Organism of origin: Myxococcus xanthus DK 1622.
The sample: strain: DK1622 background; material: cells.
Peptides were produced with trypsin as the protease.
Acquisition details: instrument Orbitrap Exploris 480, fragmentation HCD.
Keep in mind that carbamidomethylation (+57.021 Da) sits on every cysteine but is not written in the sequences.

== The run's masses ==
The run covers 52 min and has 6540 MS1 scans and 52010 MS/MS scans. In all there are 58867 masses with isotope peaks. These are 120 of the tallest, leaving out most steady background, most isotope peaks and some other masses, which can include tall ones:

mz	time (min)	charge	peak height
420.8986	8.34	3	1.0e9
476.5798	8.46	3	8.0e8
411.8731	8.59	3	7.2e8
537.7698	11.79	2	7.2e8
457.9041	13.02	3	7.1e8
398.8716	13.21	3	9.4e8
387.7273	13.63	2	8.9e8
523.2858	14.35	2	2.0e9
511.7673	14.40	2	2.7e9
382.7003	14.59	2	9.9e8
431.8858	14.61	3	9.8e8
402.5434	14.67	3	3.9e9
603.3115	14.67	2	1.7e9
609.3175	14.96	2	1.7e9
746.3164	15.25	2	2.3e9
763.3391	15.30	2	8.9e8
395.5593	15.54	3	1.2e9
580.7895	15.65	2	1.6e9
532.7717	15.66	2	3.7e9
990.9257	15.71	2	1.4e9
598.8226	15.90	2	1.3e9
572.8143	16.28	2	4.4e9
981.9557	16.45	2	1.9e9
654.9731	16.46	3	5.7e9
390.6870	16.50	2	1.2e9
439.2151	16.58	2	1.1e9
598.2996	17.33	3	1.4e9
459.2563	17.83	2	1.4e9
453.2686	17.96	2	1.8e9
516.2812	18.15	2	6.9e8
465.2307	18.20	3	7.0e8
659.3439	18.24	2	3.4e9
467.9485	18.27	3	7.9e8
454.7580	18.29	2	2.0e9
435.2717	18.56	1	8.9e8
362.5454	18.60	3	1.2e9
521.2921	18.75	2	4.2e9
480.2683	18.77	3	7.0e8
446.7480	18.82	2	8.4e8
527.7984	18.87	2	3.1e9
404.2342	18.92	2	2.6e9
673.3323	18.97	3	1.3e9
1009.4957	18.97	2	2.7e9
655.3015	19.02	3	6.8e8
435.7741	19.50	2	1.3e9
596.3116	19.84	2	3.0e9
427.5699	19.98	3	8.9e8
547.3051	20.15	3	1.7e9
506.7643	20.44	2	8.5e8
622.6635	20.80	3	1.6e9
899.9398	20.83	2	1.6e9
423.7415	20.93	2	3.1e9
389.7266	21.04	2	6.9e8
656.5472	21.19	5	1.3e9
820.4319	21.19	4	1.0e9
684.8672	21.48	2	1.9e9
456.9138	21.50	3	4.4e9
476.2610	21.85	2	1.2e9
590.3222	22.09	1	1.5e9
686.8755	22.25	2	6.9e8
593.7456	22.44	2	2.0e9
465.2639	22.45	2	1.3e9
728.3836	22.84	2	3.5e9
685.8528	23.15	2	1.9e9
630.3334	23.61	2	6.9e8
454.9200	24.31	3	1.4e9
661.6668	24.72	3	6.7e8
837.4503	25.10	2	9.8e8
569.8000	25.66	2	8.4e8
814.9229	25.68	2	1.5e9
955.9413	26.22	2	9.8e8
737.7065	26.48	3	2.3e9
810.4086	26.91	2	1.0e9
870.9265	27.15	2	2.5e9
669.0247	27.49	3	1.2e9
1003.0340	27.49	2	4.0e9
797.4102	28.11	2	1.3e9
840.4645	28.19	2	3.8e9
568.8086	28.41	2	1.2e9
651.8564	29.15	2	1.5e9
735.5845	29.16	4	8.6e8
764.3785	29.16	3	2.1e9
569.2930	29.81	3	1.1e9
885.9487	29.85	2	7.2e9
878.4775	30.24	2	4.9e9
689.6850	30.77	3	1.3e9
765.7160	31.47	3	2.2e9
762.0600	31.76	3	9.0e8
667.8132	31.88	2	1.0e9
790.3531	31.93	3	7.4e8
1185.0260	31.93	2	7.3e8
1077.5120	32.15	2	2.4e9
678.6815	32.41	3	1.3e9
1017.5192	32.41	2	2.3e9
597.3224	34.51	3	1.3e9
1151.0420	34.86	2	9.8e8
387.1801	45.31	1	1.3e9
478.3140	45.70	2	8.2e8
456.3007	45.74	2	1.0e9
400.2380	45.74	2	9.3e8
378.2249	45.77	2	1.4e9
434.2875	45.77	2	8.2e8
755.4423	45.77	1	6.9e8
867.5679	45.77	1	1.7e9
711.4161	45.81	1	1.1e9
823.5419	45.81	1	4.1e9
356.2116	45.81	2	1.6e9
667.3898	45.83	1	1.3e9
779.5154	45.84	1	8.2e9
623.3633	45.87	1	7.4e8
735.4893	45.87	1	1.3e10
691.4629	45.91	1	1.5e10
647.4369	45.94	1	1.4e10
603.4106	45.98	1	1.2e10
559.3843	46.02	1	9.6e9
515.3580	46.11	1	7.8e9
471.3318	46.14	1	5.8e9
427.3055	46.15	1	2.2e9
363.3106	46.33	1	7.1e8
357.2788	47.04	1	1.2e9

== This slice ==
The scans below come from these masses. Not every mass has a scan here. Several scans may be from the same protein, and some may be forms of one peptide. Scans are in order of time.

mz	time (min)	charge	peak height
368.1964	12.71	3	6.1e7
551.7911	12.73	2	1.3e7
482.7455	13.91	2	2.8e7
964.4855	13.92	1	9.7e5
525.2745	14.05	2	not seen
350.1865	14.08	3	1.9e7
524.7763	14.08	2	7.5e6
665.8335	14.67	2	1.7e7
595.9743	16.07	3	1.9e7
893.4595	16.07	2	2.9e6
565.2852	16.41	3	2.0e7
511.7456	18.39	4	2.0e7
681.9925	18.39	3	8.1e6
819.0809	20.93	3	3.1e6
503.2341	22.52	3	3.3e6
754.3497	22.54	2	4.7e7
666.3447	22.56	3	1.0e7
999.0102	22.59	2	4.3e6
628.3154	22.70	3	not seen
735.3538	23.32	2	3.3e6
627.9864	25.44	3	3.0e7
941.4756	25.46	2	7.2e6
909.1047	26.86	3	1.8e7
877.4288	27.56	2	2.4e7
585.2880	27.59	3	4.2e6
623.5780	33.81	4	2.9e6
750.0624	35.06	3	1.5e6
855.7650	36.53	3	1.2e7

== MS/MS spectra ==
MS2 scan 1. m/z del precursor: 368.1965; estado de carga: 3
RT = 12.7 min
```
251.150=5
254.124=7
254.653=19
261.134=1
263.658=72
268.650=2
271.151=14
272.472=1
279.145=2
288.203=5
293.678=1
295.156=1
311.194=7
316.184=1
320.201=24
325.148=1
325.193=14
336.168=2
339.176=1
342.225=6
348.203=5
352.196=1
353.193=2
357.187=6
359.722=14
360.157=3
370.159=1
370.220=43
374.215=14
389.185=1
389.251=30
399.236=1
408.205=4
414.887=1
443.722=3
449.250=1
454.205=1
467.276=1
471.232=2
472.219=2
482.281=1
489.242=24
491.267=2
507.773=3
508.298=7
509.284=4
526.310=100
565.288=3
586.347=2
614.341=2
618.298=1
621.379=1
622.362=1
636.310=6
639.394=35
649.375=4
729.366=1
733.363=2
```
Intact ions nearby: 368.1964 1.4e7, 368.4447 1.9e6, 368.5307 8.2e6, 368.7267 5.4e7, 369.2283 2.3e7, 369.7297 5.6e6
ID: NRVPFDQAR
ID confidence: firm
Protein: DUF676 domain-containing protein (MXAN_2037, Q1DAQ6)
Fragment ions: b3 370.220, y4 489.242, b2 271.151, y3 374.215, b2-NH3 254.124, y5 636.310, a3 342.225, y3-NH3 357.187, y7-NH3 2+ 408.205, internal PFD 360.157, y4-H2O 471.232, b5 614.341, y4-NH3 472.219, b3-NH3 353.193, a5 586.347, y6 733.363, b6 729.366, y5-H2O 618.298, b4 467.276

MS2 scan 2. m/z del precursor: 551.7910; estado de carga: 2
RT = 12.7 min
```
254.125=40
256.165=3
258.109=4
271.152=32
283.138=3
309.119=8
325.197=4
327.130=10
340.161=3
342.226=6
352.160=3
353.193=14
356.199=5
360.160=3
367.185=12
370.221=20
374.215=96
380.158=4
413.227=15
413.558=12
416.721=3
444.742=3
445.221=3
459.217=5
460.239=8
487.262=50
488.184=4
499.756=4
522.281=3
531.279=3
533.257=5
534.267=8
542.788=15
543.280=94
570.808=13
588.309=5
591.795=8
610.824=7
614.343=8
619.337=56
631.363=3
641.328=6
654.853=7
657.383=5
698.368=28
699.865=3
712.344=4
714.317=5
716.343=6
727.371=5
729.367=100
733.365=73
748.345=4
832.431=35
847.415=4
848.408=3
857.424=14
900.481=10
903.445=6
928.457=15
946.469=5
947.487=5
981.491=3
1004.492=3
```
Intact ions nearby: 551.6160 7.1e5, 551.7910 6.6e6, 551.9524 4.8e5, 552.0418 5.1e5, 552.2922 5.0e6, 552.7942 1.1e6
The same neutral mass as scan 1, in a different charge state and at about the same time. Recurring here: that scan's b2, b3, b5, b6, y3 and y6.
ID: NRVPFDQAR
ID confidence: firm
Protein: DUF676 domain-containing protein (MXAN_2037, Q1DAQ6)
Fragment ions: b6 729.367, y3 374.215, precursor-NH3 2+ 543.280, y6 733.365, b2-NH3 254.125, y7 832.431, b2 271.152, b3 370.221, b8 928.457, precursor-H2O 2+ 542.788, b3-NH3 353.193, b7 857.424, y6 2+ 367.185, b5 614.343, a3 342.226, y6-NH3 716.343, b6-NH3 712.344, y7 2+ 416.721

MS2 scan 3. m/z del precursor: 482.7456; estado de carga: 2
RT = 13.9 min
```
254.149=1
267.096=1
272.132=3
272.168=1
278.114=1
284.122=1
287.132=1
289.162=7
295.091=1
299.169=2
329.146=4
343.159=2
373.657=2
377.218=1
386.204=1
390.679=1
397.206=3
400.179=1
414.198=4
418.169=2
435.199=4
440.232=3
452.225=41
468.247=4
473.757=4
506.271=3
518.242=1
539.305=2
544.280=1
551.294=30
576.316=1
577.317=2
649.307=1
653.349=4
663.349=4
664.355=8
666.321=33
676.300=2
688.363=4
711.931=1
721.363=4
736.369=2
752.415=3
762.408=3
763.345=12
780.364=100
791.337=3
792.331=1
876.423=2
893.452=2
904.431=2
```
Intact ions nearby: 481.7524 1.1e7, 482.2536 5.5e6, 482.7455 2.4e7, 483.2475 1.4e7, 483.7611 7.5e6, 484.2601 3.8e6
ID: ALNDVYNR
ID confidence: firm
Protein: DUF676 domain-containing protein (MXAN_2037, Q1DAQ6)
Fragment ions: y6 780.364, y3 452.225, y5 666.321, y4 551.294, y2 289.162, internal NDV 329.146, b4 414.198, y3-NH3 435.199, y2-NH3 272.132, b3 299.169, internal LND 343.159, y7 893.452, y7-NH3 876.423, internal YN 278.114, a4 386.204

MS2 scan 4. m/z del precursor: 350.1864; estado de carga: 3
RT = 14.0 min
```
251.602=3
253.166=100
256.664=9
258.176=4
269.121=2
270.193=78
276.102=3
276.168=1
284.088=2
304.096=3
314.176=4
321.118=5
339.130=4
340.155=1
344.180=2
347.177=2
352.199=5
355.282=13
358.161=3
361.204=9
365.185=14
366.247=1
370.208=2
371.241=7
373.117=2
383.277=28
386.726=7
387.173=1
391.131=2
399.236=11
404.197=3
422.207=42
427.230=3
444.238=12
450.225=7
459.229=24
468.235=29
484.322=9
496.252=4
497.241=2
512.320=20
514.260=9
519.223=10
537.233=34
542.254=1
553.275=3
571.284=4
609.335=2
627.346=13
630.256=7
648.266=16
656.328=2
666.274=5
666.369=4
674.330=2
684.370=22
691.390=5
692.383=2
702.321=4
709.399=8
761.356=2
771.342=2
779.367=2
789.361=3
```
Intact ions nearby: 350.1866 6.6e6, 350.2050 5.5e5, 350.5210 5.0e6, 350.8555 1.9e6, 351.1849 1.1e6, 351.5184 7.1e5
ID: LRIEDGMSK
ID confidence: firm
Protein: DUF676 domain-containing protein (MXAN_2037, Q1DAQ6)
Fragment ions: b2-NH3 253.166, b2 270.193, y4 422.207, y5 537.233, y8 2+ 468.235, b3 383.277, y8-H2O 2+ 459.229, b6 684.370, b4 512.320, y6-H2O 648.266, y3 365.185, b5 627.346, a3 355.282, internal RIE 399.236, y5-H2O 519.223, internal RIED 514.260, b4 2+ 256.664, a4 484.322, y6 666.274, b5 2+ 314.176, internal IED 358.161, y4-H2O 404.197, internal GMS 276.102, internal DGM 304.096, b5-H2O 609.335, y5 2+ 269.121, y7-H2O 761.356, y3-H2O 347.177, y7 779.367, internal DGMS 391.131, precursor-H2O 3+ 344.180, b3-NH3 366.247

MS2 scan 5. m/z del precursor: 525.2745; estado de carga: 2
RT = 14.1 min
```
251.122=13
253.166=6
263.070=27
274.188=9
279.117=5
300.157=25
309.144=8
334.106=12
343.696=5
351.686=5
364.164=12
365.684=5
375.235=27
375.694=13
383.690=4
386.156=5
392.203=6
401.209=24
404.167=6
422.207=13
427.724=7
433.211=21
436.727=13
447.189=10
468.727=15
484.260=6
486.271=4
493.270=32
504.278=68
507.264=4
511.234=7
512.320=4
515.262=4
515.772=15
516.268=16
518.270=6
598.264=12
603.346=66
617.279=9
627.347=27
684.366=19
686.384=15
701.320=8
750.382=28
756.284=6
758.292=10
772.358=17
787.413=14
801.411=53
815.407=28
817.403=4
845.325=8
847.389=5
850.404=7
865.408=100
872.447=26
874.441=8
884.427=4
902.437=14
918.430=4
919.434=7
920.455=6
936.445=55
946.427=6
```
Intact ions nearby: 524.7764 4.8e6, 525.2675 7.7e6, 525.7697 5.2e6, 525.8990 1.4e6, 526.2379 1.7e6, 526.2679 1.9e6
ID: LRIEDGMSK at M+1
ID confidence: fair
Protein: DUF676 domain-containing protein (MXAN_2037, Q1DAQ6), if the peptide is right
Fragment ions: b7 815.407, b5 627.347, b6 684.366, precursor-NH3 2+ 516.268, precursor-H2O 2+ 515.772, a7 787.413, b8 902.437, y4 422.207, a8 874.441, y8-NH3 iso1 919.434, b2-NH3 253.166, y8-NH3 918.430, b4 512.320, b8-H2O 884.427

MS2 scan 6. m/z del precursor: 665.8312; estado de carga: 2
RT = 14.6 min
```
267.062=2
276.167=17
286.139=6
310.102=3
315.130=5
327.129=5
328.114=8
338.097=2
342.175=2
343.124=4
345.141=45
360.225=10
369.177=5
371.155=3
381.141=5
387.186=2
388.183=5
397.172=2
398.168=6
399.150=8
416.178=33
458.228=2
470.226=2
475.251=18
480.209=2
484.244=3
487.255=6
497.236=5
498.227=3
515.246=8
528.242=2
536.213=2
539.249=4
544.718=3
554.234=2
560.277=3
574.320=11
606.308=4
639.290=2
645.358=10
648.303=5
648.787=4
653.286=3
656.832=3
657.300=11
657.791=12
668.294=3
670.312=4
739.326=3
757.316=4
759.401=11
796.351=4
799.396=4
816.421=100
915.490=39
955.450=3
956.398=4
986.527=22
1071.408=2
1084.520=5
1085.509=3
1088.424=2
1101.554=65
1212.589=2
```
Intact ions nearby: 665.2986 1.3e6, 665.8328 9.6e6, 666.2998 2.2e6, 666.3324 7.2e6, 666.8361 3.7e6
ID: TQDAVGNAVDNVK
ID confidence: firm
Protein: DUF676 domain-containing protein (MXAN_2037, Q1DAQ6)
Fragment ions: y8 816.421, y11 1101.554, b3 345.141, y9 915.490, b4 416.178, y10 986.527, y4 475.251, y7 759.401, y5 574.320, y3 360.225, y6 645.358, b5 515.246, b4-NH3 399.150, b3-NH3 328.114, a5 487.255, b4-H2O 398.168, internal DAV 286.139, a4 388.183, y11-NH3 1084.520, internal QDA 315.130, b3-H2O 327.129, b5-H2O 497.236, y12-H2O 2+ 606.308, y8-NH3 799.396, precursor-H2O 2+ 656.832, b7-H2O 668.294, internal AVGN 342.175, y4-NH3 458.228, y12-NH3 1212.589
Likely also present: ISDPAPATCGACGAEGSM(ox)TK, 3+, precursor 666.28. Ions: b5 484.244, y5 539.249, y7 739.326, y8 796.351

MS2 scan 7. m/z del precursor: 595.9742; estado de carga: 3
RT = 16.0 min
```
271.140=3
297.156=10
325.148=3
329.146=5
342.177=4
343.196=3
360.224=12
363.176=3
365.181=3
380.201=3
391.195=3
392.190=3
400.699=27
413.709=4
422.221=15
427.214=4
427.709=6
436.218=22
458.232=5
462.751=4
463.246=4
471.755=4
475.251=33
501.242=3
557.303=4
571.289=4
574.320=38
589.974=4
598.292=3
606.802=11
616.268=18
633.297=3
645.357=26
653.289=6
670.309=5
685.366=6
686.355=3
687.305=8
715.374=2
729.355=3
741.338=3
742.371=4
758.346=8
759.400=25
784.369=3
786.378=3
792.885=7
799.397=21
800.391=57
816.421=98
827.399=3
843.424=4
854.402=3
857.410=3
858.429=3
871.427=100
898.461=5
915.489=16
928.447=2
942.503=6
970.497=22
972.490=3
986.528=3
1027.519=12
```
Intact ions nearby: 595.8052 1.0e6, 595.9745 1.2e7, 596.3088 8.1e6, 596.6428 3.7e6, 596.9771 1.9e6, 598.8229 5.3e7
Compared with scan 6, the neutral mass is about 455.25 Da heavier. Shared peaks include scan 6's y3, y4, y5, y6, y7, y8, y9 and y10. Moved by the same mass: that scan's b3 to 800.391 (b7 here), b4 to 871.427 (b8 here), b5 to 970.497 (b9 here).
ID: AIDRTQDAVGNAVDNVK
ID confidence: firm
Protein: DUF676 domain-containing protein (MXAN_2037, Q1DAQ6)
Fragment ions: b8 871.427, y8 816.421, b7 800.391, y5 574.320, y4 475.251, b7 2+ 400.699, y6 645.357, y7 759.400, b9 970.497, b8 2+ 436.218, y8-NH3 799.397, y9 915.489, b10 1027.519, y3 360.224, b12 2+ 606.802, y15-NH3 2+ 792.885, b6 685.366, b8-NH3 2+ 427.709, a9 942.503, internal VDN 329.146, y9-NH3 898.461, y7-NH3 742.371, b5 557.303, b8-H2O 2+ 427.214, internal AVGN 342.177, b11 2+ 571.289, precursor-H2O 3+ 589.974, y3-NH3 343.196, internal DRTQ 501.242, b7-NH3 2+ 392.190, b8-NH3 854.402, internal VGN 271.140, y7 2+ 380.201, y10 986.528, b12-NH3 2+ 598.292

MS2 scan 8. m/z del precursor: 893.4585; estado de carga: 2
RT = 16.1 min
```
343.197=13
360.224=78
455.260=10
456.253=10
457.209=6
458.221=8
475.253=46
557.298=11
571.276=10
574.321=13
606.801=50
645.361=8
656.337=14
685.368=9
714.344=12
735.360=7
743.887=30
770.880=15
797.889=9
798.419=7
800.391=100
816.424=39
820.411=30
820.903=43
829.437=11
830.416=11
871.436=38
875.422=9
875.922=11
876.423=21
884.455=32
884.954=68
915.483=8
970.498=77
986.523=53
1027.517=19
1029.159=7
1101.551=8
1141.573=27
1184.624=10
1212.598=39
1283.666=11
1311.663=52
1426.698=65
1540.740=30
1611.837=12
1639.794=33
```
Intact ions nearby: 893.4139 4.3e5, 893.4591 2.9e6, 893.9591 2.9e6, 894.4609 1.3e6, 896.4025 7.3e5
Same neutral mass as scan 7, at another charge and at about the same time. Shared peaks include that scan's b12 2+, y3, y4, y5, y6, y8, y9 and y10.
ID: AIDRTQDAVGNAVDNVK
ID confidence: firm
Protein: DUF676 domain-containing protein (MXAN_2037, Q1DAQ6)
Fragment ions: b7 800.391, y3 360.224, b9 970.498, precursor-NH3 2+ 884.954, b14 1426.698, y10 986.523, b13 1311.663, b12 2+ 606.801, y4 475.253, y8 816.424, b12 1212.598, b8 871.436, b16 1639.794, precursor-H2O 2+ 884.455, b15 1540.740, b16 2+ 820.411, y14 2+ 743.887, b11 1141.573, b10 1027.517, b15 2+ 770.880, b13 2+ 656.337, y5 574.321, y3-NH3 343.197, b5 557.298, a13 1283.666, b11 2+ 571.276, b4 456.253, b6 685.368, y11 1101.551, y9 915.483, y4-NH3 458.221, y6 645.361, y8-H2O 798.419, y14-NH3 2+ 735.360

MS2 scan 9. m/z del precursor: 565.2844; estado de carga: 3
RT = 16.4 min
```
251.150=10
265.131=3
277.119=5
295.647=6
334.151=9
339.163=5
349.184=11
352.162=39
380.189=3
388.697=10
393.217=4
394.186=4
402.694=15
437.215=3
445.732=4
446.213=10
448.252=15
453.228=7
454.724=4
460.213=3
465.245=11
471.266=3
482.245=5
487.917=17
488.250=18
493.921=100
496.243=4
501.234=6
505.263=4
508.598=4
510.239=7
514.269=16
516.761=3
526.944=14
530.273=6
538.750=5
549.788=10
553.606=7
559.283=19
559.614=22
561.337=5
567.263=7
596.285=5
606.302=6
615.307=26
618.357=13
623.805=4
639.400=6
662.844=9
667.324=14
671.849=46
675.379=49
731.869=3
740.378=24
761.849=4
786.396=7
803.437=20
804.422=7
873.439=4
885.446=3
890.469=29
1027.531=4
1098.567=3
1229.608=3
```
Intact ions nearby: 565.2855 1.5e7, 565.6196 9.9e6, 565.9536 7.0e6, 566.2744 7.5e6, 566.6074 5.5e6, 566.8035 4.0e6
ID: DVHLMAHSQGGLVSSR
ID confidence: firm
Protein: DUF676 domain-containing protein (MXAN_2037, Q1DAQ6)
Fragment ions: y14 3+ 493.921, y7 675.379, y13 2+ 671.849, b3 352.162, y9 890.469, y12 2+ 615.307, y14 2+ 740.378, precursor-NH3 3+ 559.614, y8 803.437, precursor-H2O 3+ 559.283, y10 2+ 514.269, y4 448.252, b7 2+ 402.694, y15 3+ 526.944, b6 667.324, y6 618.357, b4 465.245, y3 349.184, b8 2+ 446.213, internal HL 251.150, y11 2+ 549.788, y13-H2O 2+ 662.844, b3-H2O 334.151, internal HLMA 453.228, b9 2+ 510.239, b11 2+ 567.263, b9-H2O 2+ 501.234, y12-H2O 2+ 606.302, b5 596.285, y5 561.337, b10 2+ 538.750, y10 1027.531, y8-H2O 2+ 393.217, y10-H2O 2+ 505.263, y9-NH3 873.439, b12 2+ 623.805, y12 1229.608, y14-NH3 2+ 731.869, y11 1098.567

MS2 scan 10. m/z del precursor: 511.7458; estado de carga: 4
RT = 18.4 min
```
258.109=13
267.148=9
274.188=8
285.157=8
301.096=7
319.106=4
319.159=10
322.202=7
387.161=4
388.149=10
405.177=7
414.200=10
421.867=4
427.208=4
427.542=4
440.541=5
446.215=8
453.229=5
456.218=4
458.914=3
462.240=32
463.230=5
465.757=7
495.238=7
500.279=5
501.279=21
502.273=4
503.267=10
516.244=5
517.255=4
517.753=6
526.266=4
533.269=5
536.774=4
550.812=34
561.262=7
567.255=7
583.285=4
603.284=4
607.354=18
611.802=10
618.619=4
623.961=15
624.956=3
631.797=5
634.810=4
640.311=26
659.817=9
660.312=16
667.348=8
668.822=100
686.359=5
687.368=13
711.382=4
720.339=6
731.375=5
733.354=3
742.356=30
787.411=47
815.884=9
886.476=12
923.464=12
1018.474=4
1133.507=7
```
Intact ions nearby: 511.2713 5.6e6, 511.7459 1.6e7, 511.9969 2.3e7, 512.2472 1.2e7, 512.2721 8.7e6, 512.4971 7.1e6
ID: GVQEFFGGGNQPDRVHDGK
ID confidence: firm
Protein: DUF676 domain-containing protein (MXAN_2037, Q1DAQ6)
Fragment ions: y13 2+ 668.822, y8 2+ 462.240, y14 2+ 742.356, y12 2+ 640.311, y13-NH3 2+ 660.312, internal QE 258.109, y8 923.464, b4 414.200, y3 319.159, y11 2+ 611.802, y13-H2O 2+ 659.817, b3-H2O 267.148, y15 2+ 815.884, y13 3+ 446.215, b3 285.157, internal QEF 405.177, b5 561.262, y14 3+ 495.238, internal PDRVHD 720.339, y9-NH3 2+ 517.753, y12-NH3 2+ 631.797, a5 533.269, y8-H2O 2+ 453.229, y12 3+ iso1 427.542, y10 2+ 583.285, y9-H2O 2+ 517.255, y11-NH3 2+ 603.284, y4 456.218, y9 2+ 526.266, y6 711.382, y12 3+ 427.208, y14-H2O 2+ 733.354
Likely also present: HVTWPEVR, 2+, precursor 512.27. Ions: y2 274.188, y4 500.279, y5 686.359, y6 787.411, y7 886.476

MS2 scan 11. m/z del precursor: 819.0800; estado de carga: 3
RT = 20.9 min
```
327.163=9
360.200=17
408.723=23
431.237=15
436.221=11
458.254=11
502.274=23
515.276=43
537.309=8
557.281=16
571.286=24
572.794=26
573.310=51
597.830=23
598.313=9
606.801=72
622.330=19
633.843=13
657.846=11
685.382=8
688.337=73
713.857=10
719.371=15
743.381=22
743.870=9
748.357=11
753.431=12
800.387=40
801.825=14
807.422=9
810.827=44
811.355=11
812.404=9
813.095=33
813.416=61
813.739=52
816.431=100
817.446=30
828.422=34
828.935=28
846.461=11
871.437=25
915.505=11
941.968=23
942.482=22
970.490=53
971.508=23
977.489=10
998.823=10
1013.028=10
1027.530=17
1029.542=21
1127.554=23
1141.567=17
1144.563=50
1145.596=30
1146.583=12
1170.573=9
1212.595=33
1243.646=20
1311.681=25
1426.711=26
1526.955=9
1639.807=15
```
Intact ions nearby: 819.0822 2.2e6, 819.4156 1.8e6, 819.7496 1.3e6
Compared with scan 8, this peptide measures about 669.32 Da heavier. Recurring here: that scan's b10, b11, b11 2+, b12, b12 2+, b13, b14 and b16. Moved by the same mass: that scan's y3 to 1029.542 (y11 here), y4 to 1144.563 (y12 here), y5 to 1243.646 (y13 here).
ID: AIDRTQDAVGNAVDNVKDAAAAGGR
ID confidence: firm
Protein: DUF676 domain-containing protein (MXAN_2037, Q1DAQ6)
Fragment ions: y9 816.431, y8 688.337, b12 2+ 606.801, precursor-NH3 3+ 813.416, b9 970.490, y7 573.310, y12 1144.563, y11 2+ 515.276, b7 800.387, y18 2+ 828.422, b12 1212.595, y12 2+ 572.794, b14 1426.711, b8 871.437, b13 1311.681, b11 2+ 571.286, b18 2+ 941.968, y6 502.274, y12-NH3 1127.554, y9 2+ 408.723, y16 2+ 743.381, y11 1029.542, y13 1243.646, y13 2+ 622.330, b10 1027.530, y4 360.200, b11 1141.567, b16 1639.807, y5 431.237, y22 3+ 719.371, y10 915.505, y14 2+ 657.846, b8 2+ 436.221, y10 2+ 458.254, b14 2+ 713.857, b19 2+ 977.489

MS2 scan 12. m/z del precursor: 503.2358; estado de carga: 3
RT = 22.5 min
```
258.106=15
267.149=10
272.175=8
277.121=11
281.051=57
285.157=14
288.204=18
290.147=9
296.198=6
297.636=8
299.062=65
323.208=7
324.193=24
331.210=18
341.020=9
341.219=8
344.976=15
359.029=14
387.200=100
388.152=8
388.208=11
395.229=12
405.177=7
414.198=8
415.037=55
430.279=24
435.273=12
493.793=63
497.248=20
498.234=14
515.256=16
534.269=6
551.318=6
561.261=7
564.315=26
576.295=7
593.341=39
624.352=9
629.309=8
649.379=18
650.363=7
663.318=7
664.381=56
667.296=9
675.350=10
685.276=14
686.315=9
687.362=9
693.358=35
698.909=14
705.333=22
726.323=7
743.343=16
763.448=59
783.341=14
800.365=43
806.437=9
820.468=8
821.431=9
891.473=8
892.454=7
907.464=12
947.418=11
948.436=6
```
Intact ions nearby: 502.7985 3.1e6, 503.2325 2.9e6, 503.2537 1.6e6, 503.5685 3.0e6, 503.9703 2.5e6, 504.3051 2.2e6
Relative to scan 10, this peptide measures about 536.27 Da lighter. Shared peaks include scan 10's b3, b4 and b5. Moved by the same mass: scan 10's y8 to 387.200 (y3 here).
ID: GVQEFFGGGNQPDR
ID confidence: firm
Protein: DUF676 domain-containing protein (MXAN_2037, Q1DAQ6)
Fragment ions: y3 387.200, y8 800.365, y4-H2O 497.248, y7 743.343, y4 515.256, y8-NH3 783.341, y4-NH3 498.234, b3 285.157, y9 947.418, b3-H2O 267.149, y6 686.315, y2 290.147, y12-H2O 2+ 667.296, y5 629.309, b4 414.198, internal QEF 405.177, b5 561.261, y7-NH3 726.323

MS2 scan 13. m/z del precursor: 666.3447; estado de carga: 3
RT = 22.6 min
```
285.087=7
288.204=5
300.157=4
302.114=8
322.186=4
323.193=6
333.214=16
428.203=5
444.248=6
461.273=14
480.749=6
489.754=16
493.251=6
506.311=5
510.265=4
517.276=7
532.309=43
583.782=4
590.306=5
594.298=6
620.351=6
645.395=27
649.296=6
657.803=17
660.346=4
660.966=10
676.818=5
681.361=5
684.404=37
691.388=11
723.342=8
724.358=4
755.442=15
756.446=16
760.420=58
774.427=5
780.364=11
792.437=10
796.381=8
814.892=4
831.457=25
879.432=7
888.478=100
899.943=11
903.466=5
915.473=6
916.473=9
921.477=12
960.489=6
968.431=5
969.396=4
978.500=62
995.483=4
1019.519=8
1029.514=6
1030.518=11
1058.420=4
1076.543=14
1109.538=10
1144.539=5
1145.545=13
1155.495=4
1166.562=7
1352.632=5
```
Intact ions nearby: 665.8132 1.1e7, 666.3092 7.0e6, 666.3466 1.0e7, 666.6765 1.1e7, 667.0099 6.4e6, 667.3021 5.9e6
ID: VVGIHNATEGMGADLAQSVK
ID confidence: firm
Protein: DUF676 domain-containing protein (MXAN_2037, Q1DAQ6)
Fragment ions: y9 888.478, b10 978.500, y7 760.420, y5 532.309, y6 645.395, y8 831.457, y3 333.214, b10 2+ 489.754, y11 1076.543, y4 461.273, b9 921.477, b7 691.388, y18 2+ 899.943, b11 1109.538, b8 792.437, y10 1019.519, b12 1166.562, b10-H2O 960.489, b10-H2O 2+ 480.749, y4-NH3 444.248, b6 620.351, b5 506.311, b8-H2O 774.427, b14 1352.632, b9-H2O 903.466, b14 2+ 676.818, b12 2+ 583.782, b15-H2O 2+ 724.358, precursor-H2O 3+ 660.346, y16 2+ 814.892, y10 2+ 510.265, internal ADL 300.157
Likely also present: WDNCAPEAVLR, 2+, precursor 665.81. Ions: y2 288.204, b2 302.114, y6 684.404, y7 755.442, y8 915.473, y9 1029.514, y10 1144.539

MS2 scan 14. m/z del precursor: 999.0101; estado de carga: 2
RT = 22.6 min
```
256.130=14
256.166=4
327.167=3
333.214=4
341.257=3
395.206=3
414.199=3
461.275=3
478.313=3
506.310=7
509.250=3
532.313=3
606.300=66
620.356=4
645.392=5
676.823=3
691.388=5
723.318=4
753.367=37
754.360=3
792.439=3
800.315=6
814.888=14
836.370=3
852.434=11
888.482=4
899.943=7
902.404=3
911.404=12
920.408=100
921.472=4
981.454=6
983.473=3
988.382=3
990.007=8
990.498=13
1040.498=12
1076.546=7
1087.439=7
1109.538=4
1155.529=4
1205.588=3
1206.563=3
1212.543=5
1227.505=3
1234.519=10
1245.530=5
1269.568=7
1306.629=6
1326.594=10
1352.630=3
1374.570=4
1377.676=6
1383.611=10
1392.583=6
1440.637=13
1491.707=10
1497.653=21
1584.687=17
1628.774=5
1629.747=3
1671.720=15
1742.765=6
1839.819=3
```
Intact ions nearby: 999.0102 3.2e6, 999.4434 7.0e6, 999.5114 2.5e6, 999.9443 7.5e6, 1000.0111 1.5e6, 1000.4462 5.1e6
Same neutral mass as scan 13, in a different charge state and at about the same time. The peaks in common include that scan's y3, y4, y5, y6, y9, y11, y16 2+ and y18 2+.
ID: VVGIHNATEGMGADLAQSVK
ID confidence: firm
Protein: DUF676 domain-containing protein (MXAN_2037, Q1DAQ6)
Fragment ions: y16 2+ 814.888, precursor-NH3 2+ 990.498, y15 1491.707, precursor-H2O 2+ 990.007, y11 1076.546, y18 2+ 899.943, b5 506.310, y13 1306.629, y14 1377.676, y6 645.392, b7 691.388, y16 1628.774, y3 333.214, b11 1109.538, b9 921.472, y9 888.482, b6 620.356, b3 256.166, b14 1352.630, y5 532.313, a5 478.313, y4 461.275, b14 2+ 676.823, y12 1205.588, b8 792.439
Likely also present: SAPASSGGGGGGDGMVFPNYGR, 2+, precursor 999.44. Ions: b3 256.130, b4 327.167, y3 395.206, b5 414.199, y4 509.250, y5 606.300, y6 753.367, y7 852.434, y8 983.473, y9 1040.498, y10 1155.529, y11 1212.543, y12 1269.568, y13 1326.594, y14 1383.611, b17 1392.583, y15 1440.637, y16 1497.653, y17 1584.687, y18 1671.720, y19 1742.765, y20 1839.819

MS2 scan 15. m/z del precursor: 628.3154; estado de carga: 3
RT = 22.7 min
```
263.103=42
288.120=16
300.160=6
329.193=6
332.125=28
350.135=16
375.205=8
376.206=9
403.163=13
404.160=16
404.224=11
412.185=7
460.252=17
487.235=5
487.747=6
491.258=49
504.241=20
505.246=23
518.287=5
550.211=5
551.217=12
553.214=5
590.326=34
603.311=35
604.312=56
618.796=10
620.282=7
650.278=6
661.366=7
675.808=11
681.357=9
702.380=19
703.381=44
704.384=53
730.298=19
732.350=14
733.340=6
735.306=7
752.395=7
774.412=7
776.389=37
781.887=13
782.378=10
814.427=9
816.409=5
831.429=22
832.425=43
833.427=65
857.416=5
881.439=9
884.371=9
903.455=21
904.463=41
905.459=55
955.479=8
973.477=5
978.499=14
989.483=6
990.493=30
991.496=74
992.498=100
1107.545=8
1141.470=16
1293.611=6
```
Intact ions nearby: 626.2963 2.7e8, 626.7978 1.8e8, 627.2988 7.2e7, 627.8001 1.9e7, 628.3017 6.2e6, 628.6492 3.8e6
ID: KVGQFVDGFEN(deam)AVSGTAR
ID confidence: good
Protein: DUF676 domain-containing protein (MXAN_2037, Q1DAQ6)
Fragment ions: y5 491.258, y8 776.389, y6 590.326, b8 831.429, b9 978.499, y4 404.224, b10 1107.545, y7 661.366, b7 774.412, b12 1293.611, y3-H2O 329.193

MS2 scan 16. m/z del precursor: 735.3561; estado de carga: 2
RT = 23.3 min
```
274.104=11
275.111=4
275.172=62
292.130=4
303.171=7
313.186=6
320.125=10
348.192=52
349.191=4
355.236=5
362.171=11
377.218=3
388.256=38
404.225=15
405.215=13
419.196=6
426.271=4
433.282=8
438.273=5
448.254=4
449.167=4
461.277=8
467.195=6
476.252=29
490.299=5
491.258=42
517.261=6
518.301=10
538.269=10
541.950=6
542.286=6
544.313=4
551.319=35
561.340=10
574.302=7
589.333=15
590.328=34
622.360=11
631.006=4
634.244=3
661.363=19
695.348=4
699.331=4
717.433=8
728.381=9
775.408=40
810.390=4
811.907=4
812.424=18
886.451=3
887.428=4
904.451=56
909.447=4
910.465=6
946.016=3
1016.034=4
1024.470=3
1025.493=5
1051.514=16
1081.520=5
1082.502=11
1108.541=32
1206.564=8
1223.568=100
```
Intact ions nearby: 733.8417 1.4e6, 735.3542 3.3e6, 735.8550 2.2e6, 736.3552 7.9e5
Against scan 15, the neutral mass is about 413.23 Da lighter. Shared peaks include scan 15's y4, y5, y6 and y7.
ID: FVDGFENAVSGTAR
ID confidence: firm
Protein: DUF676 domain-containing protein (MXAN_2037, Q1DAQ6)
Fragment ions: y12 1223.568, y9 904.451, y5 491.258, y8 775.408, y6 590.328, y11 1108.541, y7 661.363, y10 1051.514, y4 404.225, b3 362.171, internal DGF 320.125, y10-H2O 2+ 517.261, b4 419.196, internal DGFE 449.167, y9-NH3 887.428

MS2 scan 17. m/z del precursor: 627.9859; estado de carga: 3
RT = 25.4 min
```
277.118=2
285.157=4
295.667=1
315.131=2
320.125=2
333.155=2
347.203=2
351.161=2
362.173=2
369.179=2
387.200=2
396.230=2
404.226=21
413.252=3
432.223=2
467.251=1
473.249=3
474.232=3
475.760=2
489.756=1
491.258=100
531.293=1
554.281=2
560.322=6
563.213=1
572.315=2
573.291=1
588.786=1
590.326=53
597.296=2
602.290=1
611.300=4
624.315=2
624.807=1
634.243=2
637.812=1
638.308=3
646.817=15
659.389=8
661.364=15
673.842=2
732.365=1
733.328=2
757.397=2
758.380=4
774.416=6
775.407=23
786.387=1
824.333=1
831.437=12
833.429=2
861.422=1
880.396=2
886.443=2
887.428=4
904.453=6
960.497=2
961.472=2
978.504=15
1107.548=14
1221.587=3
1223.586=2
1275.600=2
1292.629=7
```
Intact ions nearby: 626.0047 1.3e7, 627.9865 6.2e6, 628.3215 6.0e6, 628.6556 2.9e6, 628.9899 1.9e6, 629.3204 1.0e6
Against scan 15, this peptide measures about 0.99 Da lighter. Recurring here: scan 15's b7, b8, b9, b10, y4, y5, y6 and y7. Shifted by that mass: scan 15's b12 to 1292.629, y8 to 775.407.
ID: KVGQFVDGFENAVSGTAR
ID confidence: firm
Protein: DUF676 domain-containing protein (MXAN_2037, Q1DAQ6)
Fragment ions: y5 491.258, y6 590.326, y8 775.407, y4 404.226, y7 661.364, b9 978.504, b12 2+ 646.817, b10 1107.548, b8 831.437, b6 659.389, b12 1292.629, b7 774.416, b5 560.322, y9 904.453, b11 2+ 611.300, y8-NH3 758.380, y9-NH3 887.428, internal VGQ 285.157, b11 1221.587, b12-NH3 2+ 638.308, b4 413.252, y5-H2O 473.249, y5-NH3 474.232, internal VGQF 432.223, internal FE 277.118, y4-NH3 387.200, b10 2+ 554.281, y3 347.203, b9-H2O 960.497, internal GQF 333.155, internal ENA 315.131, y9-H2O 886.443, internal DGF 320.125, y6-H2O 572.315, internal FVD 362.173, b9-NH3 961.472, b12-NH3 1275.600, y6 2+ 295.667, b9 2+ 489.756, b11-H2O 2+ 602.290, b12-H2O 2+ 637.812

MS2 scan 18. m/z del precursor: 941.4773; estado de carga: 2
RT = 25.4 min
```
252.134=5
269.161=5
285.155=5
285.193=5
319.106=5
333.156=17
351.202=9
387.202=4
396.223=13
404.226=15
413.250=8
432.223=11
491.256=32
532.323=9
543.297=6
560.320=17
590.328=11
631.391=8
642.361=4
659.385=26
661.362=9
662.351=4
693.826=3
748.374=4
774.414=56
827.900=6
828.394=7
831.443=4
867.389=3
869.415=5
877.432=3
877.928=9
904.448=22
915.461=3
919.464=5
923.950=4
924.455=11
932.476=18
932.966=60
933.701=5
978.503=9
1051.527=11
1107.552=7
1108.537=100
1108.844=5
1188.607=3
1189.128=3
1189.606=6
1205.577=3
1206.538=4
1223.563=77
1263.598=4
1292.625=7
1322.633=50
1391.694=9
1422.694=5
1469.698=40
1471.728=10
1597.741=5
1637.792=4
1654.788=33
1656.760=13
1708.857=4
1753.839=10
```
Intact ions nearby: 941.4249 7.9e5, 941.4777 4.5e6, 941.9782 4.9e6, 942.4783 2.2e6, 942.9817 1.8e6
Same neutral mass as scan 17, at another charge and at about the same time. Recurring here: that scan's b9, b10, b12, y4, y5, y6, y7 and y9.
ID: KVGQFVDGFENAVSGTAR
ID confidence: firm
Protein: DUF676 domain-containing protein (MXAN_2037, Q1DAQ6)
Fragment ions: y11 1108.537, y12 1223.563, precursor-NH3 2+ 932.966, b7 774.414, y13 1322.633, y14 1469.698, y16 1654.788, y5 491.256, b6 659.385, y9 904.448, precursor-H2O 2+ 932.476, b5 560.320, internal GQF 333.156, y4 404.226, b4-NH3 396.223, y10 1051.527, internal VGQF 432.223, y6 590.328, y17 1753.839, a5 532.323, b9 978.503, b13 1391.694, y7 661.362, a6 631.391, b4 413.250, b12 1292.625, b10 1107.552, b5-NH3 543.297, y16 2+ 827.900, b3 285.193, y15 1597.741, internal VGQ 285.155, b8 831.443, y12-NH3 1206.538, y4-NH3 387.202, b6-NH3 642.361, y17 2+ 877.432

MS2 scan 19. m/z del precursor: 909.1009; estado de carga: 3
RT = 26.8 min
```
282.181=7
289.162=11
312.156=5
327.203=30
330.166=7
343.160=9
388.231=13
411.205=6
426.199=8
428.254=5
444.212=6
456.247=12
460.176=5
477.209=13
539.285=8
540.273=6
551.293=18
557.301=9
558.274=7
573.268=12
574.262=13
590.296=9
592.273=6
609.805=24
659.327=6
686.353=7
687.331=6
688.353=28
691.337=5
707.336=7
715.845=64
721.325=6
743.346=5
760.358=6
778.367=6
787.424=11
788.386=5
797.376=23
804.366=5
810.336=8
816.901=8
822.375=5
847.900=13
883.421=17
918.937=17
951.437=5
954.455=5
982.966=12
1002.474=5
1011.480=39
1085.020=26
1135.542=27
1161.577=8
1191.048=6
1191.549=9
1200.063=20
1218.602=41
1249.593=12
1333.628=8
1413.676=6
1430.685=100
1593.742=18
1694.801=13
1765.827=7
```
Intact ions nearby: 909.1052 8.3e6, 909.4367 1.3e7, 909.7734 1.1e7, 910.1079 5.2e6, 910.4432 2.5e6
ID: INVETFGGAAATYPDGPNYVHYVNR
ID confidence: firm
Protein: DUF676 domain-containing protein (MXAN_2037, Q1DAQ6)
Fragment ions: y12 1430.685, y12 2+ 715.845, y10 1218.602, y19 2+ 1011.480, b3 327.203, y5 688.353, y21 2+ 1135.542, y20 2+ 1085.020, y10 2+ 609.805, y13 2+ 797.376, y22 2+ 1200.063, y4 551.293, y13 1593.742, y15 2+ 883.421, y16 2+ 918.937, y3 388.231, y14 2+ 847.900, y14 1694.801, y18 2+ 982.966, b4 456.247, y23 2+ 1249.593, y2 289.162, y6 787.424, internal NVE 343.160, y22-NH3 2+ 1191.549, y9 1161.577, b5-H2O 539.285, y11 1333.628, b6-H2O 686.353, y12-NH3 2+ 707.336, y15 1765.827, internal VET 330.166, b6-NH3 687.331, internal NVET 444.212, b5-NH3 540.273, y22-H2O 2+ 1191.048, y19-H2O 2+ 1002.474, a4 428.254, y17 2+ 954.455, internal VET-H2O 312.156

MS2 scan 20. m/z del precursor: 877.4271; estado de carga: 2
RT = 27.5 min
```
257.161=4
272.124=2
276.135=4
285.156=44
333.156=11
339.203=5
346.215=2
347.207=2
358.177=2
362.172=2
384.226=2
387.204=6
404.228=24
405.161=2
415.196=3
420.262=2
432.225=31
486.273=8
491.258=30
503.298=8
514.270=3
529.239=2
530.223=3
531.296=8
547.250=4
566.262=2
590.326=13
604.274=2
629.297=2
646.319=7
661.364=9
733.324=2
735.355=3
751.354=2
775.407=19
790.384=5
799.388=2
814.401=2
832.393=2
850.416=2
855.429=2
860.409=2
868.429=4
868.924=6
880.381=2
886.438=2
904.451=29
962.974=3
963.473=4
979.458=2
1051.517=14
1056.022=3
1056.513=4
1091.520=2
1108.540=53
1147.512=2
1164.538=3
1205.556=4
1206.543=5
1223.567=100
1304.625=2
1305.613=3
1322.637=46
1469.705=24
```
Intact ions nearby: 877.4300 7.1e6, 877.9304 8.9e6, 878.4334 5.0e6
Against scan 17, the neutral mass is about 128.10 Da lighter. The peaks in common include that scan's y3, y4, y5, y6, y7, y8 and y9. Moved by the same mass: that scan's b4 to 285.156 (b3 here), b5 to 432.225 (b4 here), b6 to 531.296 (b5 here), b7 to 646.319 (b6 here), b9 to 850.416 (b8 here).
ID: VGQFVDGFENAVSGTAR
ID confidence: firm
Protein: DUF676 domain-containing protein (MXAN_2037, Q1DAQ6)
Fragment ions: y12 1223.567, y11 1108.540, y13 1322.637, b3 285.156, b4 432.225, y5 491.258, y9 904.451, y14 1469.705, y4 404.228, y8 775.407, y10 1051.517, y6 590.326, internal GQF 333.156, y7 661.364, a5 503.298, b5 531.296, b6 646.319, y4-NH3 387.204, precursor-NH3 2+ 868.924, y12-NH3 1206.543, y15-H2O 2+ 790.384, y12-H2O 1205.556, a3 257.161, precursor-H2O 2+ 868.429, internal QF 276.135, b4-NH3 415.196, b5-NH3 514.270, b11 1164.538, y14 2+ 735.355, y13-NH3 1305.613, b8 850.416, y3 347.207, b9 979.458, y15 2+ 799.388, y13-H2O 1304.625, internal FVD 362.172, b11-NH3 1147.512, b6-NH3 629.297, y11-NH3 1091.520, y9-H2O 886.438, internal VDG 272.124

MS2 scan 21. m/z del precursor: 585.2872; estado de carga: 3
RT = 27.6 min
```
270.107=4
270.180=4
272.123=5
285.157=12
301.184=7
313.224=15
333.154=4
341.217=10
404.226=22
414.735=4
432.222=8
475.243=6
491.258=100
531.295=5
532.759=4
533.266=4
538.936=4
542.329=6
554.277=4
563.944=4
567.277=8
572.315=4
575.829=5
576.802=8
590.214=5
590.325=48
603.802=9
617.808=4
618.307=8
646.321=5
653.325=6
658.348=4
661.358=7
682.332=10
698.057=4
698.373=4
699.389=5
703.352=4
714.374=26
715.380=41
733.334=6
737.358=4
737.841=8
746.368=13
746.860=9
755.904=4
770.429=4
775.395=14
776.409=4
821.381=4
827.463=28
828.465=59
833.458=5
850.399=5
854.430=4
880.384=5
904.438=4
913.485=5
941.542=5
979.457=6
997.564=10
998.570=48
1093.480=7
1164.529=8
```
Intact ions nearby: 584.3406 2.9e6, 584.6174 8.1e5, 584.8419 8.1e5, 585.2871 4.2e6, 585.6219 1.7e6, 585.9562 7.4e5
The same neutral mass as scan 20, at another charge and at about the same time. Recurring here: scan 20's b9, b11, y4, y5, y6, y7, y8 and y9.
ID: VGQFVDGFENAVSGTAR
ID confidence: firm
Protein: DUF676 domain-containing protein (MXAN_2037, Q1DAQ6)
Fragment ions: y5 491.258, y6 590.325, y4 404.226, y8 775.395, b3 285.157, b4 432.222, b11 1164.529, y7 661.358, b10 1093.480, b9 979.457, b6 646.321, internal VDG 272.123, b8 850.399, b5 531.295, internal GQF 333.154, y9 904.438, b7 703.352, y6-H2O 572.315

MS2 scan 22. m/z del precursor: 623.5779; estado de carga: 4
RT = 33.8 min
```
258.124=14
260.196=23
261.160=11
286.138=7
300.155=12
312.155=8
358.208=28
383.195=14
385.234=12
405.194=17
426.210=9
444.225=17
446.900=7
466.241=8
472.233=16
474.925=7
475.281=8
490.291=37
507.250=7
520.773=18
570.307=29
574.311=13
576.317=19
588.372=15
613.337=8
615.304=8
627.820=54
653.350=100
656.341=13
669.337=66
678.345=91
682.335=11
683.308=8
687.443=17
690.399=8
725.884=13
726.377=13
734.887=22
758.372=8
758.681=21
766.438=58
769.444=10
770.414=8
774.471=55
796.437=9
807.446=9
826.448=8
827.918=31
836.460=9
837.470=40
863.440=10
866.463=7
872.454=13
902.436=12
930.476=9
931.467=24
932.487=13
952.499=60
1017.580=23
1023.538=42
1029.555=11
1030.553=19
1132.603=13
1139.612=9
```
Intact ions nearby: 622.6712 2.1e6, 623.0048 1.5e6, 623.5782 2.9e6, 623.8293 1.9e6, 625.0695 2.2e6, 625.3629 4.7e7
ID: DKLDKGTNPAVDTLADALYTEIK
ID confidence: tentative
Next best: DKLDKGTNPAVDTLADALYTELK (tentative)
The I/L forms fit the peaks equally well.
Protein: DUF676 domain-containing protein (MXAN_2037, Q1DAQ6)
Fragment ions (first sequence): y5 653.350, b13 2+ 678.345, b13-H2O 2+ 669.337, y8 952.499, y6 766.438, b12 2+ 627.820, y9 1023.538, y7 837.470, y4 490.291, b16 2+ 827.918, b11 2+ 570.307, y2 260.196, b14 2+ 734.887, b10 2+ 520.773, b4 472.233, internal PAVD 383.195, b8 872.454, b14-H2O 2+ 725.884, y13 2+ 726.377, internal LAD 300.155, b17 2+ 863.440, b11 1139.612, b15 2+ 770.414, internal AVD 286.138

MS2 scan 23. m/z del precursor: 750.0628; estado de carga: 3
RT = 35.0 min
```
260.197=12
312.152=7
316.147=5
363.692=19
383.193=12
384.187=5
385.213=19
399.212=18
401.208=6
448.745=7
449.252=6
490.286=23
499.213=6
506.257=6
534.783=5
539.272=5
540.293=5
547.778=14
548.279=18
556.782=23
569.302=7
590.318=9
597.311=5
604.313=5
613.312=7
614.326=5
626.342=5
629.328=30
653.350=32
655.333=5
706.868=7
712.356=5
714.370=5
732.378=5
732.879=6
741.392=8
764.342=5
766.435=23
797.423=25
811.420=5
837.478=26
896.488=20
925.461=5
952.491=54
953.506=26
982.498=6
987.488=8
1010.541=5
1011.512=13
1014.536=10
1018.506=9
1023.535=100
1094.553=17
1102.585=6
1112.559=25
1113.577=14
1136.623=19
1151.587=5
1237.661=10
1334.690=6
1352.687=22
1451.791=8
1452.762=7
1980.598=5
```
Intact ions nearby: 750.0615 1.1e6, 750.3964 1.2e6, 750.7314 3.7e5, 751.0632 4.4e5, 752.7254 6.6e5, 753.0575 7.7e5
ID: LDKGTNPAVDTLADALYTEIK
ID confidence: tentative
Next best: LDKGTNPAVDTLADALYTELK (tentative)
The I/L forms fit the peaks equally well.
Protein: DUF676 domain-containing protein (MXAN_2037, Q1DAQ6)
Fragment ions (first sequence): y9 1023.535, y8 952.491, y5 653.350, b6 629.328, y7 837.478, b8 797.423, b11 1112.559, y6 766.435, y4 490.286, b11 2+ 556.782, y12 1352.687, b9 896.488, y10 1136.623, b7 2+ 363.692, b8 2+ 399.212, b11-NH3 2+ 548.279, b11-H2O 1094.553, b11-H2O 2+ 547.778, b10 1011.512, internal PAVD 383.193, y2 260.197, y11 1237.661, b9 2+ 448.745, b10 2+ 506.257, b15-H2O 2+ 732.879, y12-H2O 1334.690, y19 2+ 1010.541, b12-H2O 2+ 604.313, internal TNPA 384.187

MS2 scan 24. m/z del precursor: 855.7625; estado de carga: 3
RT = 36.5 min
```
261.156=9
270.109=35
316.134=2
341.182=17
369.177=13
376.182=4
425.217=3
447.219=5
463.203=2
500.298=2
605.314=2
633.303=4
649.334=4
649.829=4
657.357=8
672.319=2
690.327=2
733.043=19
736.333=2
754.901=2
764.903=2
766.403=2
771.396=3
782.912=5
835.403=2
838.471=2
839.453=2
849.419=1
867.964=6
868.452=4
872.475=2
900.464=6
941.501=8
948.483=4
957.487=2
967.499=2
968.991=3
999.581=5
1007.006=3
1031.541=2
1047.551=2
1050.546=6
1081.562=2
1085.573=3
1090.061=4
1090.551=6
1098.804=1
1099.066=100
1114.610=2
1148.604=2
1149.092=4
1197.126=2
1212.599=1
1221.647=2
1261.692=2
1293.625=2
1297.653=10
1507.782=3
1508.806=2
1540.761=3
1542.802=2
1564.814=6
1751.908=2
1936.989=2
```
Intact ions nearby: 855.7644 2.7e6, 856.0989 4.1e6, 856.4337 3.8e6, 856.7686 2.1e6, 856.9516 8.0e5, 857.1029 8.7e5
ID: GDPVPSMFGLGPIPDKWNPIADGGK
ID confidence: firm
Protein: DUF676 domain-containing protein (MXAN_2037, Q1DAQ6)
Fragment ions: y21 2+ 1099.066, b3 270.109, a4 341.182, b4 369.177, y12 1297.653, y3 261.156, y7 657.357, y18 2+ 941.501, y17 2+ 867.964, y15 1564.814, y21-NH3 2+ 1090.551, y20 2+ 1050.546, y15 2+ 782.912, y5 447.219, y4 376.182, y12 2+ 649.334, y21-H2O 2+ 1090.061, internal PSMFGL 633.303, y19 2+ 1007.006, y14 1507.782, y8 771.396, y10 1085.573, y22 2+ 1148.604, y16 2+ 839.453, y23 2+ 1197.126, y9 957.487, internal PSM 316.134, internal PSMF 463.203
Likely also present: SSELDMVLVEDMVSR, 2+, precursor 855.40. Ions: y6 736.333, y7 835.403, y8 948.483, y9 1047.551, y11 1293.625

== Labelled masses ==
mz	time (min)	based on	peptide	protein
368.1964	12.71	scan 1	NRVPFDQAR	DUF676 domain-containing protein (Q1DAQ6)
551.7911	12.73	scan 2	NRVPFDQAR	DUF676 domain-containing protein (Q1DAQ6)
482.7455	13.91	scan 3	ALNDVYNR	DUF676 domain-containing protein (Q1DAQ6)
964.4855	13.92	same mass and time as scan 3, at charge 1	ALNDVYNR	DUF676 domain-containing protein (Q1DAQ6)
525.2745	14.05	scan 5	LRIEDGMSK at M+1 (uncertain)	DUF676 domain-containing protein (Q1DAQ6), if the peptide is right
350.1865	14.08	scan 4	LRIEDGMSK	DUF676 domain-containing protein (Q1DAQ6)
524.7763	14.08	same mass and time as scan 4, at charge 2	LRIEDGMSK	DUF676 domain-containing protein (Q1DAQ6)
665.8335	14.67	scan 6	TQDAVGNAVDNVK	DUF676 domain-containing protein (Q1DAQ6)
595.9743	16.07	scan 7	AIDRTQDAVGNAVDNVK	DUF676 domain-containing protein (Q1DAQ6)
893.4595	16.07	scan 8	AIDRTQDAVGNAVDNVK	DUF676 domain-containing protein (Q1DAQ6)
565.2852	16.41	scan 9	DVHLMAHSQGGLVSSR	DUF676 domain-containing protein (Q1DAQ6)
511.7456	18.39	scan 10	GVQEFFGGGNQPDRVHDGK	DUF676 domain-containing protein (Q1DAQ6)
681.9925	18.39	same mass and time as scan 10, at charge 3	GVQEFFGGGNQPDRVHDGK	DUF676 domain-containing protein (Q1DAQ6)
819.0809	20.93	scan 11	AIDRTQDAVGNAVDNVKDAAAAGGR	DUF676 domain-containing protein (Q1DAQ6)
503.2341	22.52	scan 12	GVQEFFGGGNQPDR	DUF676 domain-containing protein (Q1DAQ6)
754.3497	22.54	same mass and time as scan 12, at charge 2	GVQEFFGGGNQPDR	DUF676 domain-containing protein (Q1DAQ6)
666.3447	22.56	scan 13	VVGIHNATEGMGADLAQSVK	DUF676 domain-containing protein (Q1DAQ6)
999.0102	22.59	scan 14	VVGIHNATEGMGADLAQSVK	DUF676 domain-containing protein (Q1DAQ6)
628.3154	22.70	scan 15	KVGQFVDGFEN(deam)AVSGTAR	DUF676 domain-containing protein (Q1DAQ6)
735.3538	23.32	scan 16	FVDGFENAVSGTAR	DUF676 domain-containing protein (Q1DAQ6)
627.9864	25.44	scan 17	KVGQFVDGFENAVSGTAR	DUF676 domain-containing protein (Q1DAQ6)
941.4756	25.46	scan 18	KVGQFVDGFENAVSGTAR	DUF676 domain-containing protein (Q1DAQ6)
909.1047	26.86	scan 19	INVETFGGAAATYPDGPNYVHYVNR	DUF676 domain-containing protein (Q1DAQ6)
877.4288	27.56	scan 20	VGQFVDGFENAVSGTAR	DUF676 domain-containing protein (Q1DAQ6)
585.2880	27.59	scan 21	VGQFVDGFENAVSGTAR	DUF676 domain-containing protein (Q1DAQ6)
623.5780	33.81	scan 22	DKLDKGTNPAVDTLADALYTEIK (I or L uncertain)	DUF676 domain-containing protein (Q1DAQ6)
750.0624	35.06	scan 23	LDKGTNPAVDTLADALYTEIK (I or L uncertain)	DUF676 domain-containing protein (Q1DAQ6)
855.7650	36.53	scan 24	GDPVPSMFGLGPIPDKWNPIADGGK	DUF676 domain-containing protein (Q1DAQ6)

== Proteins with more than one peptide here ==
- Scans 1, 2, 3, 4, 6, 7, 8, 9, 10, 11, 12, 13, 14, 15, 16, 17, 18, 19, 20, 21, 22, 23 and 24: 17 peptides of DUF676 domain-containing protein (MXAN_2037, Q1DAQ6). These scans cover residues 21-63, 75-93, 154-196, 200-232, 242-291 and 318-326 of its 332 residues. Scan 5 may belong here too.